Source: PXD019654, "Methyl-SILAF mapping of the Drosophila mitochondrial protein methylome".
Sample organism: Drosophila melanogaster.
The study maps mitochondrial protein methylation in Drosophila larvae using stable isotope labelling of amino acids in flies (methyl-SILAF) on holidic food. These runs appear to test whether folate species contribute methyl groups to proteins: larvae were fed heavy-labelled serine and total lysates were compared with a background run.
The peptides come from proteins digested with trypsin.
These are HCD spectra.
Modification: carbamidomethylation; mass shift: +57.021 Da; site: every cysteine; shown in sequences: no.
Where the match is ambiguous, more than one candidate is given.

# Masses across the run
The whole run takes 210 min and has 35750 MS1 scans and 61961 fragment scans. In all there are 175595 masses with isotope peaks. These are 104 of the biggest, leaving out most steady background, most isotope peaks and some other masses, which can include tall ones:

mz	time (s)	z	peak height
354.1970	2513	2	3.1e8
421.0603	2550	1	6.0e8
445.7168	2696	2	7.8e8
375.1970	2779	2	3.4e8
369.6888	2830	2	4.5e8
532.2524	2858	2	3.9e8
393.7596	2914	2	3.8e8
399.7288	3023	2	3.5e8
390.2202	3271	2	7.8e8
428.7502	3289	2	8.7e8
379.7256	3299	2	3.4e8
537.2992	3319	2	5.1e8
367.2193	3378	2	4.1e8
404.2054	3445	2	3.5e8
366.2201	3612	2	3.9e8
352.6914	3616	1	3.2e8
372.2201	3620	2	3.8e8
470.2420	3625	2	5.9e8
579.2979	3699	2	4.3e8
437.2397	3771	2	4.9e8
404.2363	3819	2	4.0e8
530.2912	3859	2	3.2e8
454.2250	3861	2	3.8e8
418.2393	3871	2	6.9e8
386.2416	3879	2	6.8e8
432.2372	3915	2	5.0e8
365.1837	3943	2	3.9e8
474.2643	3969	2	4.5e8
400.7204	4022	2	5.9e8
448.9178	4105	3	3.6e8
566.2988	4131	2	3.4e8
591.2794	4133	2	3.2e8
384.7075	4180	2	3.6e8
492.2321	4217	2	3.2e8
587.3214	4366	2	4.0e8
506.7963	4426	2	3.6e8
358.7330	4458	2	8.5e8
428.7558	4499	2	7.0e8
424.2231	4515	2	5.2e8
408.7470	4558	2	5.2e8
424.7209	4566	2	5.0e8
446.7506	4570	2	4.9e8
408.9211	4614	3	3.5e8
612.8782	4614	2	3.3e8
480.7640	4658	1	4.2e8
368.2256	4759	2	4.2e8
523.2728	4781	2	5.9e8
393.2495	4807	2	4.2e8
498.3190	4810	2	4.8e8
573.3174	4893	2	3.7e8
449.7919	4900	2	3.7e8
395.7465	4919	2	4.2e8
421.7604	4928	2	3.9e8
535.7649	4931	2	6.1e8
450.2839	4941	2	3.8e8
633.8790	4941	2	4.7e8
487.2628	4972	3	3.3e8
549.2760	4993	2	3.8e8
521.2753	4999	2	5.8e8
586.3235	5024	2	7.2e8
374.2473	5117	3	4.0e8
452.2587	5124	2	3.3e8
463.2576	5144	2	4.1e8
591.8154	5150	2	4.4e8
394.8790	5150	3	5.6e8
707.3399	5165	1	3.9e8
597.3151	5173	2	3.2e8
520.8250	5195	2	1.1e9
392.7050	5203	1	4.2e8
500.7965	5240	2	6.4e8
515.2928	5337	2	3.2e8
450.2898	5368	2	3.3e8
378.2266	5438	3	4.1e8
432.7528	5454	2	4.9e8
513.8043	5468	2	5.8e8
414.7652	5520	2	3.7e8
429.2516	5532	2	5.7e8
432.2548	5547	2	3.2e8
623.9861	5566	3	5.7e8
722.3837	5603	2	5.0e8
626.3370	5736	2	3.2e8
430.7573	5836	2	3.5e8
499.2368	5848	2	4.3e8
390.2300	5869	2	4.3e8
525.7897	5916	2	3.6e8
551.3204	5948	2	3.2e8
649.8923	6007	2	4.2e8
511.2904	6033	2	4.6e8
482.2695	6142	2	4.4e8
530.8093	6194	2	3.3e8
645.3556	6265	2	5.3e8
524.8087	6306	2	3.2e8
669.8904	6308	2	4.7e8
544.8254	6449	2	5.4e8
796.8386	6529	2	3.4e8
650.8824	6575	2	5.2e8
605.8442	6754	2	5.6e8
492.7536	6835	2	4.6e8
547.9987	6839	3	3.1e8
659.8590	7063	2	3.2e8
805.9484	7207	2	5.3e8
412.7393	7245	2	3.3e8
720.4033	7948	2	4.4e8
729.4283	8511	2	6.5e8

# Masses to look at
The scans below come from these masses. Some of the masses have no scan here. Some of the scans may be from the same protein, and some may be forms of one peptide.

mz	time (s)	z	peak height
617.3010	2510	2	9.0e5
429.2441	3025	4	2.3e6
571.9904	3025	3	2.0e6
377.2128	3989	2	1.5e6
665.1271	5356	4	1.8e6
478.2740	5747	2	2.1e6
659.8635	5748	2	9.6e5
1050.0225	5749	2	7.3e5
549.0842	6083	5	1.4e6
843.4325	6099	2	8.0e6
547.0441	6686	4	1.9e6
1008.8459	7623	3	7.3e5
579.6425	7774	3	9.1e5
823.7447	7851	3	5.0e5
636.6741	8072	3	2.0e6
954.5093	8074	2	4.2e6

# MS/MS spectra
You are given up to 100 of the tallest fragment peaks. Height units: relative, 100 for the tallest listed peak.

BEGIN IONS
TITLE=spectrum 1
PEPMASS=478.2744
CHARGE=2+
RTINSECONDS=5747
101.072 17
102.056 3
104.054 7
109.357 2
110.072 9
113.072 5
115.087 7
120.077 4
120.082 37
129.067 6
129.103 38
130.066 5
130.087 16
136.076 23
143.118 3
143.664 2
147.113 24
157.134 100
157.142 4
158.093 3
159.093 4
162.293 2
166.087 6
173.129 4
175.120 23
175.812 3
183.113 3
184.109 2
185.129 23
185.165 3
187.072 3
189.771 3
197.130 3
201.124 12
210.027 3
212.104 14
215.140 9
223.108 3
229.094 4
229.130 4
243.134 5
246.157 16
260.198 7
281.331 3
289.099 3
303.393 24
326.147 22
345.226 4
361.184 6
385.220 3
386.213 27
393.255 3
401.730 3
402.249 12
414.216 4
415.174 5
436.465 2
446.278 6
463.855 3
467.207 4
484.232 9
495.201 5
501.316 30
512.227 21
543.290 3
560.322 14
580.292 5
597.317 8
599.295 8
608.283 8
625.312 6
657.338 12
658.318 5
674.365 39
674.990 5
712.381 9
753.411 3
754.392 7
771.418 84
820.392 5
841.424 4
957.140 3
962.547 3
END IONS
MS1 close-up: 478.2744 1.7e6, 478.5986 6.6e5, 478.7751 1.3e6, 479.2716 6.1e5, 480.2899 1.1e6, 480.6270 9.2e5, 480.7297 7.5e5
Explained peaks: y1 +K (147.11) | y2 +L (260.20) | y3 +W (446.28) | y4 +N (560.32) | y5 +N (674.37) | y6 +P (771.42) | y6 2+ (386.21) | b2 +AL (185.13) | y1-H2O (129.10) | y1-NH3 (130.09) | y4-NH3 (543.29) | y5-NH3 (657.34) | y6-NH3 (754.39) | a2 (157.13) | internal-PN-CO (184.11) | internal-PN (212.10) | internal-NN (229.09) | internal-PNN (326.15) | internal-NWL (414.22) | internal-NNW (415.17) | internal-PNNW (512.23) | internal-PNNWL (625.31) | immonium W (159.09)
Sequence: ALPNNWLK (almost certain, 99%)
From: alpha-glucosidase (CD98hc, A0A0B4KGE4)

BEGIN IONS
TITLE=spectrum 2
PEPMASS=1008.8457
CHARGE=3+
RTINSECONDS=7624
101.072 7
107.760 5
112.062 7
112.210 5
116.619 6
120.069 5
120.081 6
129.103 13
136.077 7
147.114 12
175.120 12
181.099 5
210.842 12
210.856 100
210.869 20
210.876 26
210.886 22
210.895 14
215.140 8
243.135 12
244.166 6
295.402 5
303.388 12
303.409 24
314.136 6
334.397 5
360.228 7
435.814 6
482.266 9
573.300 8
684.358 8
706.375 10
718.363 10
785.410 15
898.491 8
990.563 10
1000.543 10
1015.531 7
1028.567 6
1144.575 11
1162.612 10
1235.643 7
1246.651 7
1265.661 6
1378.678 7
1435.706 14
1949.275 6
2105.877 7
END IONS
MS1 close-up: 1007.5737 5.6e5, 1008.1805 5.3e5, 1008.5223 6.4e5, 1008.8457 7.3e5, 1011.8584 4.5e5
Explained peaks: y1 +K (147.11) | y4 +STF (482.27) | y6 +TT (684.36) | y7 +T (785.41) | y8 +L (898.49) | y10 +YT (1162.61) | y12 +DT (1378.68) | y13 +G (1435.71) | b7 (718.36) | b10 +PTV (1015.53) | b11 +E (1144.58) | y1-H2O (129.10) | y10-NH3 2+ (573.30) | y11-NH3 (1246.65) | immonium F (120.08) | immonium Y (136.08)
Sequence: KMGNSLSPTVEVTLEGDTYTLTTTSTFK at M+3 (highly likely, 90%)
From: Fatty acid-binding protein, muscle (fabp, Q9VGM2)

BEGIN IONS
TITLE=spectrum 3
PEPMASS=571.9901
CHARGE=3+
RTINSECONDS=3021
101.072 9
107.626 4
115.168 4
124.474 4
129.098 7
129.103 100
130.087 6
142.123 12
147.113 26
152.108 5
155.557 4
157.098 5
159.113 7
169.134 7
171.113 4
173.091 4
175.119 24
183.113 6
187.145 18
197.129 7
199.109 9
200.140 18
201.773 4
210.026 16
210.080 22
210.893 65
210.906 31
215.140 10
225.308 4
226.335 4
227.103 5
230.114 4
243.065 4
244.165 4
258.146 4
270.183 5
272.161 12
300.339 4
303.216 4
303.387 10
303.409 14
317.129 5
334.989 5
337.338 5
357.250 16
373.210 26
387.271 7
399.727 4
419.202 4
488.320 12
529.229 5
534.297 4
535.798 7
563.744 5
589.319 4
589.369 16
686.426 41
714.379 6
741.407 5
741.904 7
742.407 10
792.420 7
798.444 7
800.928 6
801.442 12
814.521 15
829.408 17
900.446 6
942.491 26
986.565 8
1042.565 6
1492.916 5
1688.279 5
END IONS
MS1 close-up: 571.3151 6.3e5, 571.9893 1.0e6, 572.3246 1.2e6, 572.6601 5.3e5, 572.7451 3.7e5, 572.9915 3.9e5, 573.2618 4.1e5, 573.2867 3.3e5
Explained peaks: y1 +R (175.12) | y3 +IV (387.27) | y4 +T (488.32) | y5 +T (589.37) | y6 +P (686.43) | y7 +K (814.52) | y9 +GD (986.57) | y14 3+ (534.30) | b2 +LT (215.14) | b8 (900.45) | y13-H2O 2+ (741.41) | y13-NH3 2+ (741.90) | y14-NH3 2+ (792.42) | b2-H2O (197.13) | a2 (187.15) | immonium Q (101.07) | y13-NH3 2+ isotope (742.41)
Sequence: LTQEQKGDKPTTIVR (almost certain, 99%)
From: Fatty acid-binding protein, muscle (fabp, Q9VGM2)

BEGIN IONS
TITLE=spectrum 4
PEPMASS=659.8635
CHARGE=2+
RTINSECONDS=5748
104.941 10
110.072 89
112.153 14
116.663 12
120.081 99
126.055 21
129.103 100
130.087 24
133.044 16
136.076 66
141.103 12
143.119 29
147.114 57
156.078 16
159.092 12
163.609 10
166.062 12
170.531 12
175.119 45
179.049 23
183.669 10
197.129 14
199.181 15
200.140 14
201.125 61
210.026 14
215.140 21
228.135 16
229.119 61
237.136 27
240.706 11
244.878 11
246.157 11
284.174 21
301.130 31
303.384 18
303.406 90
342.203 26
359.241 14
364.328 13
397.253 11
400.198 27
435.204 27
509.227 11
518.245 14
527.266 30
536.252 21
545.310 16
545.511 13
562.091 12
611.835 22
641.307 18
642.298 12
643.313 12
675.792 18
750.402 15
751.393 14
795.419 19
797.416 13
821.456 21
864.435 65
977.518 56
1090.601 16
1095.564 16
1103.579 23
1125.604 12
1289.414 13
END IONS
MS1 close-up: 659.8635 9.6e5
Explained peaks: y1 +R (175.12) | y2 +A (246.16) | y7 (864.44) | y8 +I (977.52) | y9 +I (1090.60) | b2 +DL (229.12) | b3 +I (342.20) | a2 (201.13) | immonium Y (136.08)
Sequence: DLIINNYQVAR (almost certain, 99%)
From: Multiple inositol polyphosphate phosphatase 1 (Mipp1, Q9VV72)

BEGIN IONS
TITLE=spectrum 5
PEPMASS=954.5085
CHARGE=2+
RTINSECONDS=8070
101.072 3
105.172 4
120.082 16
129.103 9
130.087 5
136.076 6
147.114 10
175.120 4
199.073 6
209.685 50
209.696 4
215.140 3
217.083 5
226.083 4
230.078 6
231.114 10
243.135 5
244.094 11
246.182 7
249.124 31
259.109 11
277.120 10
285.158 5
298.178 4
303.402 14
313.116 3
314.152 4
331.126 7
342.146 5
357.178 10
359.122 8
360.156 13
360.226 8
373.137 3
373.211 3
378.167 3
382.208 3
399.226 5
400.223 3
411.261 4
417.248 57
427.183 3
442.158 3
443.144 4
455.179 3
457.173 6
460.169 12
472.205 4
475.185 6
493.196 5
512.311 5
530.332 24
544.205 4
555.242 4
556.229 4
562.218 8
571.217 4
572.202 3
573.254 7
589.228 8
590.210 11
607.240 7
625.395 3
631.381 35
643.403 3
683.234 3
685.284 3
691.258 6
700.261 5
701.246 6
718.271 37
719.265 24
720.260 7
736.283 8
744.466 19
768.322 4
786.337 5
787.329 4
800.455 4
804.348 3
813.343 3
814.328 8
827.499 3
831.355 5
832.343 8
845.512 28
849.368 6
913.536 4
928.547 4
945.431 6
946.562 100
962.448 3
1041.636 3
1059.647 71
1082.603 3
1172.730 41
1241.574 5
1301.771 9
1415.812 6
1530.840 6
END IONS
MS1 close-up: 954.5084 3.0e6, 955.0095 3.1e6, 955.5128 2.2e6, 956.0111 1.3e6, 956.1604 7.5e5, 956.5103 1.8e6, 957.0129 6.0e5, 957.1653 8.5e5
Explained peaks: y1 +K (147.11) | y2 +V (246.18) | y3 +N (360.23) | y4 +G (417.25) | y5 +I (530.33) | y6 +T (631.38) | y7 +L (744.47) | y8 +T (845.51) | y9 +T (946.56) | y10 +I (1059.65) | y11 +L (1172.73) | y12 +E (1301.77) | y13 +N (1415.81) | y14 +D (1530.84) | b2 +EF (277.12) | b3 +T (378.17) | b4 +D (493.20) | b5 +N (607.24) | b6 +E (736.28) | b7 +L (849.37) | b8 +I (962.45) | y1-H2O (129.10) | y1-NH3 (130.09) | y4-NH3 (400.22) | y8-H2O (827.50) | y9-H2O (928.55) | y10-H2O (1041.64) | b2-H2O (259.11) | b3-H2O (360.16) | b4-H2O (475.19) | b5-H2O (589.23) | b5-NH3 (590.21) | b6-H2O (718.27) | b7-H2O (831.36) | b7-NH3 (832.34) | b8-NH3 (945.43) | a2 (249.12) | internal-TD-H2O (199.07) | internal-IT (215.14) | internal-TD (217.08) | internal-NE-H2O (226.08) | internal-DN (230.08) | internal-EL (243.14) | internal-NE (244.09) | internal-IGN (285.16) | internal-TDN-H2O (313.12) | internal-TDN (331.13) | internal-NEL (357.18) | internal-DNE (359.12) | internal-TDNE (460.17) | internal-DNEL (472.21) | immonium F (120.08)
Sequence: EFTDNELITTLTIGNVK (almost certain, 99%)
From: Fatty acid-binding protein, muscle (fabp, Q9VGM2)

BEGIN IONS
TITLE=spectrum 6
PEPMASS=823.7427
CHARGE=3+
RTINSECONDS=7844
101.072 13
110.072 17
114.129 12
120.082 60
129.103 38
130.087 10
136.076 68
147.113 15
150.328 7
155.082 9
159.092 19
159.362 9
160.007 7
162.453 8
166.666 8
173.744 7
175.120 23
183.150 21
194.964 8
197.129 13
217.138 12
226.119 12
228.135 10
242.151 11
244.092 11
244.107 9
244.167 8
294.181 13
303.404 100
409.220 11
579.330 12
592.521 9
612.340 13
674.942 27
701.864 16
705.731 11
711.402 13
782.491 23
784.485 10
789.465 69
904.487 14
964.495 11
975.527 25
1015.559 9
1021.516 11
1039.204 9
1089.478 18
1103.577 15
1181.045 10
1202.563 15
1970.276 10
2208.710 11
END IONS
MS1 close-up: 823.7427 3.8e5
Explained peaks: y1 +R (175.12) | y3 +FS (409.22) | y5 +VA (579.33) | y7 +PL (789.47) | y8 +D (904.49) | y9 +A (975.53) | y10 +Q (1103.58) | b10 (1089.48) | b11 +L (1202.56) | b2-H2O (155.08) | immonium Q (101.07) | immonium H (110.07) | immonium F (120.08) | immonium Y (136.08)
Sequence: TASYMHGNLNLYQADPLVAFSR at M+1 (highly likely, 90%)
From: alpha-glucosidase (CD98hc, A0A0B4KGE4)

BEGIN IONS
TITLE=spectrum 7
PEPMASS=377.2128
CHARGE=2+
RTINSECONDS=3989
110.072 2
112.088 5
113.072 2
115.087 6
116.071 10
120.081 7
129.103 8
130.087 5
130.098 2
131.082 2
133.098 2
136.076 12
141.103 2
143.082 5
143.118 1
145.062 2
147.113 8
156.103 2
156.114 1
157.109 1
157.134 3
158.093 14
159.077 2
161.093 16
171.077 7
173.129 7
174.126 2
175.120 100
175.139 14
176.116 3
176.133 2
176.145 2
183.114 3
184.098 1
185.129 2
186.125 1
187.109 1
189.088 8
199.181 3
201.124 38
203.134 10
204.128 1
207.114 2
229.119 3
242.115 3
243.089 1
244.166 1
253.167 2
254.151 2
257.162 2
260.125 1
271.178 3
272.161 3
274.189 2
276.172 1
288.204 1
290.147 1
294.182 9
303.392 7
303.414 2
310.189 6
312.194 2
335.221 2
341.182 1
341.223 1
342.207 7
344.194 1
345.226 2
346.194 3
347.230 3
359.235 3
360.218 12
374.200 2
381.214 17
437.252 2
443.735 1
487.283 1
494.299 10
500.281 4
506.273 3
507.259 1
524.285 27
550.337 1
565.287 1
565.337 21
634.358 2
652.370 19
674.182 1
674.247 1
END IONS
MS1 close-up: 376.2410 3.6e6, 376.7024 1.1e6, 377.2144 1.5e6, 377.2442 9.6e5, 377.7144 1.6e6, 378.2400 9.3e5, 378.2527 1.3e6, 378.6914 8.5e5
Explained peaks: y1 +K (147.11) | y2 +F (294.18) | y3 +S (381.21) | y4 +I (494.30) | y5 +A (565.34) | y6 +S (652.37) | b2 +TS (189.09) | b3 +A (260.13) | y1-H2O (129.10) | y1-NH3 (130.09) | y2-H2O (276.17) | y6-H2O (634.36) | b2-H2O (171.08) | b3-H2O (242.12) | a2 (161.09) | internal-SAI-H2O (254.15) | internal-SAI (272.16) | immonium F (120.08)
Sequence: TSAISFK (almost certain, 99%)
From: Fatty acid-binding protein, muscle (fabp, Q9VGM2)

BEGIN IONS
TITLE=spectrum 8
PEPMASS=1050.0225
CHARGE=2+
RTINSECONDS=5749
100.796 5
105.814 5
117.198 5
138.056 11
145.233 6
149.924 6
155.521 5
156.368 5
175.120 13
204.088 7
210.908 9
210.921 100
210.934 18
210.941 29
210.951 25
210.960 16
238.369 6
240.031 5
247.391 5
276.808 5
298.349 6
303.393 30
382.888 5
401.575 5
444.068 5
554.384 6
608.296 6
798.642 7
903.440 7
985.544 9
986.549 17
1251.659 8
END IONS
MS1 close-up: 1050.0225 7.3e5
Explained peaks: nothing assigned
Sequence: no reliable match

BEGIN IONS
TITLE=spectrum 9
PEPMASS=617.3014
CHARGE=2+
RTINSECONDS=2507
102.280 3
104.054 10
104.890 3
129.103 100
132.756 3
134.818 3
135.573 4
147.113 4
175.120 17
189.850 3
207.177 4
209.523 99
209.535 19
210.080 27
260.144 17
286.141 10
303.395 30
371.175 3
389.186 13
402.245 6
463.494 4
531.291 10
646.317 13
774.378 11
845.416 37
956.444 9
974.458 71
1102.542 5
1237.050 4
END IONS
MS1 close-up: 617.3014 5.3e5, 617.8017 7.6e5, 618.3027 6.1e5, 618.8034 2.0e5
Explained peaks: y1 +R (175.12) | y3 +VQ (402.25) | y4 +E (531.29) | y5 +D (646.32) | y6 +Q (774.38) | y7 +A (845.42) | y8 +E (974.46) | b2 +MK (260.14) | b3 +E (389.19) | y8-H2O (956.44) | b3-H2O (371.18) | immonium M (104.05)
Sequence: MKEAQDEVQR (almost certain, 99%)
From: Calreticulin (Calr, P29413)

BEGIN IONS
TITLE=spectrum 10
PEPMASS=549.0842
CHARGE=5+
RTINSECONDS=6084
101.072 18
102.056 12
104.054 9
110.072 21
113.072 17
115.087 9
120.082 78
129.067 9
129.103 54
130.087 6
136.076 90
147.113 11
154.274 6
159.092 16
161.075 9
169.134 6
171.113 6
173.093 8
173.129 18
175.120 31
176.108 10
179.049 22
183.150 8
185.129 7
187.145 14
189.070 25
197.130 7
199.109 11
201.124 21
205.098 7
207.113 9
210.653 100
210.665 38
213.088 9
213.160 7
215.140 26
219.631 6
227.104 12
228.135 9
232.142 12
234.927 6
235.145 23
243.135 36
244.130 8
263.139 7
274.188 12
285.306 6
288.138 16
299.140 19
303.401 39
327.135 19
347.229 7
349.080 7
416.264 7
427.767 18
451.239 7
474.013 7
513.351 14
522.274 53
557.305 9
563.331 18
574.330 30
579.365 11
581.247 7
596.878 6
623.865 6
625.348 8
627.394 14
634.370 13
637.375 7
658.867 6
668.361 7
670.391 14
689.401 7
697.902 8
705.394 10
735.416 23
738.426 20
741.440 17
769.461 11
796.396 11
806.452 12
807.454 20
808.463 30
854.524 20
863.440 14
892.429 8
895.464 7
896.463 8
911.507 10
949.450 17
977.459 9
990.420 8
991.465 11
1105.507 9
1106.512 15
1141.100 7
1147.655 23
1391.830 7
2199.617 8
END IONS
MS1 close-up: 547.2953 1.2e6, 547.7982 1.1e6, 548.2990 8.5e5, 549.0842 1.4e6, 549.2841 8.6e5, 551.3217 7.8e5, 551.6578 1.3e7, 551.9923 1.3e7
Explained peaks: y1 +K (147.11) | y4 +YLR (579.37) | y6 3+ +KL (274.19) | y9 +PDD (1147.66) | y9 2+ (574.33) | y10 2+ +V (623.87) | y11 2+ +Y (705.39) | b2 +GA (129.07) | b5 +WEH (581.25) | b9 (991.47) | b10 +N (1105.51) | y1-H2O (129.10) | y1-NH3 (130.09) | a2 (101.07) | immonium E (102.06) | immonium H (110.07) | immonium Y (136.08) | immonium W (159.09) | b10 isotope (1106.51)
Sequence: GAWEHPEIANPEYVPDDKLYLRK at M+1 (highly likely, 90%)
From: Calreticulin (Calr, P29413)

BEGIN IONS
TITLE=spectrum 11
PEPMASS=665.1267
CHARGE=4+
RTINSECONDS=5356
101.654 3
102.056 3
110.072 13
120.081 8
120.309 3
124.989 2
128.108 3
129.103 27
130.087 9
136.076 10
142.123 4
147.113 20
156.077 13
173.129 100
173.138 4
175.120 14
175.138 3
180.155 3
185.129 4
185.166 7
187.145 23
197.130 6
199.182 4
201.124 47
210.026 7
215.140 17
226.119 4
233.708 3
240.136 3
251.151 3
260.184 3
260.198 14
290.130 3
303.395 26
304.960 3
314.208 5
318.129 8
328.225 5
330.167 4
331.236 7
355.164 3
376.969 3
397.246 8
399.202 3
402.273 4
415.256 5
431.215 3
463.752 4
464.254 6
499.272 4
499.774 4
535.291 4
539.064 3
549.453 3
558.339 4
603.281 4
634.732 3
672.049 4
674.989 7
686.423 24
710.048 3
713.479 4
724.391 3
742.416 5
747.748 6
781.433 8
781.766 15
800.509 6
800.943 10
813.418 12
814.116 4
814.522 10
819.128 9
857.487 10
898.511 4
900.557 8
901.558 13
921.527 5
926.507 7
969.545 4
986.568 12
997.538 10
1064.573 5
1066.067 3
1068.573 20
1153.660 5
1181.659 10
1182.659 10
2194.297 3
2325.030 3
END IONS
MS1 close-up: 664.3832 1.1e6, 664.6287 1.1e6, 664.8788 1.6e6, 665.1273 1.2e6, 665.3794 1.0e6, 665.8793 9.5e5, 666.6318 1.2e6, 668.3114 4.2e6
Explained peaks: y1 +R (175.12) | y6 (686.42) | y7 +K (814.52) | y9 +GD (986.57) | y14 2+ (800.94) | y15 2+ +L (857.49) | y16 2+ +K (921.53) | y19 2+ +DGN (1064.57) | y19 3+ (710.05) | y20 3+ +L (747.75) | y21 3+ +T (781.43) | y22 3+ +I (819.13) | b2 +SI (201.12) | b3 +I (314.21) | b4 +T (415.26) | y9-NH3 (969.55) | b4-H2O (397.25) | b22-H2O 2+ (1182.66) | a2 (173.13) | internal-IIT (328.23) | internal-TLD (330.17) | immonium E (102.06) | y21 3+ isotope (781.77)
Sequence: SIITLDGNKLTQEQKGDKPTTIVR at M+2 (highly likely, 90%)
From: Fatty acid-binding protein, muscle (fabp, Q9VGM2)

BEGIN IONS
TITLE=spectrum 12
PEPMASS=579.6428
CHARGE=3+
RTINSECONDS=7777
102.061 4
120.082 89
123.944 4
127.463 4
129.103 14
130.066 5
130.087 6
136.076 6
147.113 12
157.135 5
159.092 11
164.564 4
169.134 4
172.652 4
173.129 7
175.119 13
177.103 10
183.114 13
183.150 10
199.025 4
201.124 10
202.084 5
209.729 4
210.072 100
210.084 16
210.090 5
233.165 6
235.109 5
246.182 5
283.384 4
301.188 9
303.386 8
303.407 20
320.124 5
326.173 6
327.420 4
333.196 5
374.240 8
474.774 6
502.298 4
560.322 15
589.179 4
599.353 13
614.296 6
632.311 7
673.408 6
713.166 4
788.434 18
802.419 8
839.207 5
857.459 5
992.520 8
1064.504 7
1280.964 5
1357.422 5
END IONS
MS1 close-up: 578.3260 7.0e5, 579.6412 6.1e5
Explained peaks: y1 +K (147.11) | y2 +V (246.18) | y3 +Q (374.24) | y4 +W (560.32) | y5 +L (673.41) | y6 +D (788.43) | y8 +GF (992.52) | b5 (632.31) | b7 +LG (802.42) | b9 +FD (1064.50) | y1-H2O (129.10) | y1-NH3 (130.09) | b5-H2O (614.30) | internal-GFD (320.12) | immonium F (120.08) | immonium W (159.09)
Sequence: KEICTLGFDLWQVK (almost certain, 99%)
From: Calreticulin (Calr, P29413)

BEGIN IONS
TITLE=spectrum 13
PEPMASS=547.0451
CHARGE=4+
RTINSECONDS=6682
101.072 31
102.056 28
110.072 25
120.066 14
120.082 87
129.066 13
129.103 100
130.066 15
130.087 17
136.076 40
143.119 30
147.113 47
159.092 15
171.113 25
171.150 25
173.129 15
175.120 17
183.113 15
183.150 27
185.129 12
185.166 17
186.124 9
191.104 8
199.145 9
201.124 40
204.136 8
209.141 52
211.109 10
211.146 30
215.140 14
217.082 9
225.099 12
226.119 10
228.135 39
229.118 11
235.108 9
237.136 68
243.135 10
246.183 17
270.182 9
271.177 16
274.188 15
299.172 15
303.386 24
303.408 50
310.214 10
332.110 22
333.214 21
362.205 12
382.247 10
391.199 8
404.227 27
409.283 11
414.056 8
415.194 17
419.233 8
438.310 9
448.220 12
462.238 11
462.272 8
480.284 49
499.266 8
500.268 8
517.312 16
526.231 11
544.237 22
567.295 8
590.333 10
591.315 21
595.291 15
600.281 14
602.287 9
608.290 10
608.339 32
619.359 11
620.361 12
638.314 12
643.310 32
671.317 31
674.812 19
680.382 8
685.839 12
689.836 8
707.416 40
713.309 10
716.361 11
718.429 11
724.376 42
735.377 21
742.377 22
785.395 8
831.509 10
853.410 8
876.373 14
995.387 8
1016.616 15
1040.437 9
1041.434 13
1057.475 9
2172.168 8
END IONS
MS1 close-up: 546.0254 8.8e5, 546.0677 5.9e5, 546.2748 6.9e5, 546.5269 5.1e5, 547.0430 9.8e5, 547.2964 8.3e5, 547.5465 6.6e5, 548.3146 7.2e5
Explained peaks: y1 +K (147.11) | y2 +V (246.18) | y3 +S (333.21) | y4 +F (480.28) | y5 +Q (608.34) | y6 +V (707.42) | y9 +PLV (1016.62) | y10 3+ +K (382.25) | b3 +KFD (391.20) | b4 +G (448.22) | b5 +F (595.29) | b9 (1040.44) | b12 2+ +KPL (689.84) | y1-H2O (129.10) | y1-NH3 (130.09) | y4-H2O (462.27) | y5-H2O (590.33) | y5-NH3 (591.32) | a5 (567.30) | internal-PLV (310.21) | internal-PLVV (409.28) | internal-KPLV (438.31) | internal-VQFS (462.24) | immonium Q (101.07) | immonium E (102.06) | immonium F (120.08) | b9 isotope (1041.43)
Sequence: KFDGFSNEDKPLVVQFSVK at M+1 (almost certain, 99%)
From: Calreticulin (Calr, P29413)

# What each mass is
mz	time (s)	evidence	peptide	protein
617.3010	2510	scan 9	MKEAQDEVQR	Calr
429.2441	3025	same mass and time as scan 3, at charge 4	LTQEQKGDKPTTIVR	fabp
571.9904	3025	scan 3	LTQEQKGDKPTTIVR	fabp
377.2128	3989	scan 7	TSAISFK	fabp
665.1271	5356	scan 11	SIITLDGNKLTQEQKGDKPTTIVR at M+2	fabp
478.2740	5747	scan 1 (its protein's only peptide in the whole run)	ALPNNWLK	CD98hc (rests on one peptide)
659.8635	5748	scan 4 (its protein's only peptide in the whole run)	DLIINNYQVAR	Mipp1 (rests on one peptide)
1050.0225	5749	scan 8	unassigned	-
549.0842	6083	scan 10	GAWEHPEIANPEYVPDDKLYLRK at M+1	Calr
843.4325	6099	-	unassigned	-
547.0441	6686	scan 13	KFDGFSNEDKPLVVQFSVK at M+1	Calr
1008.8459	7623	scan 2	KMGNSLSPTVEVTLEGDTYTLTTTSTFK at M+3	fabp
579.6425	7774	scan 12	KEICTLGFDLWQVK	Calr
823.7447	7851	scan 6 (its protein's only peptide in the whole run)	TASYMHGNLNLYQADPLVAFSR at M+1	CD98hc (rests on one peptide)
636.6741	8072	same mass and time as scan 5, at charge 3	EFTDNELITTLTIGNVK	fabp
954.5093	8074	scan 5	EFTDNELITTLTIGNVK	fabp

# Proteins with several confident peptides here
- Scans 1 and 6: 2 peptides of alpha-glucosidase (CD98hc, A0A0B4KGE4). These scans cover residues 284-291 and 527-548 of its 629 residues.
- Scans 2, 3, 5, 7 and 11: 5 peptides of Fatty acid-binding protein, muscle (fabp, Q9VGM2). These scans cover residues 31-65 and 82-122 of its 130 residues.
- Scans 9, 10, 12 and 13: 4 peptides of Calreticulin (Calr, P29413). These scans cover residues 80-98, 287-322 and 356-365 of its 406 residues.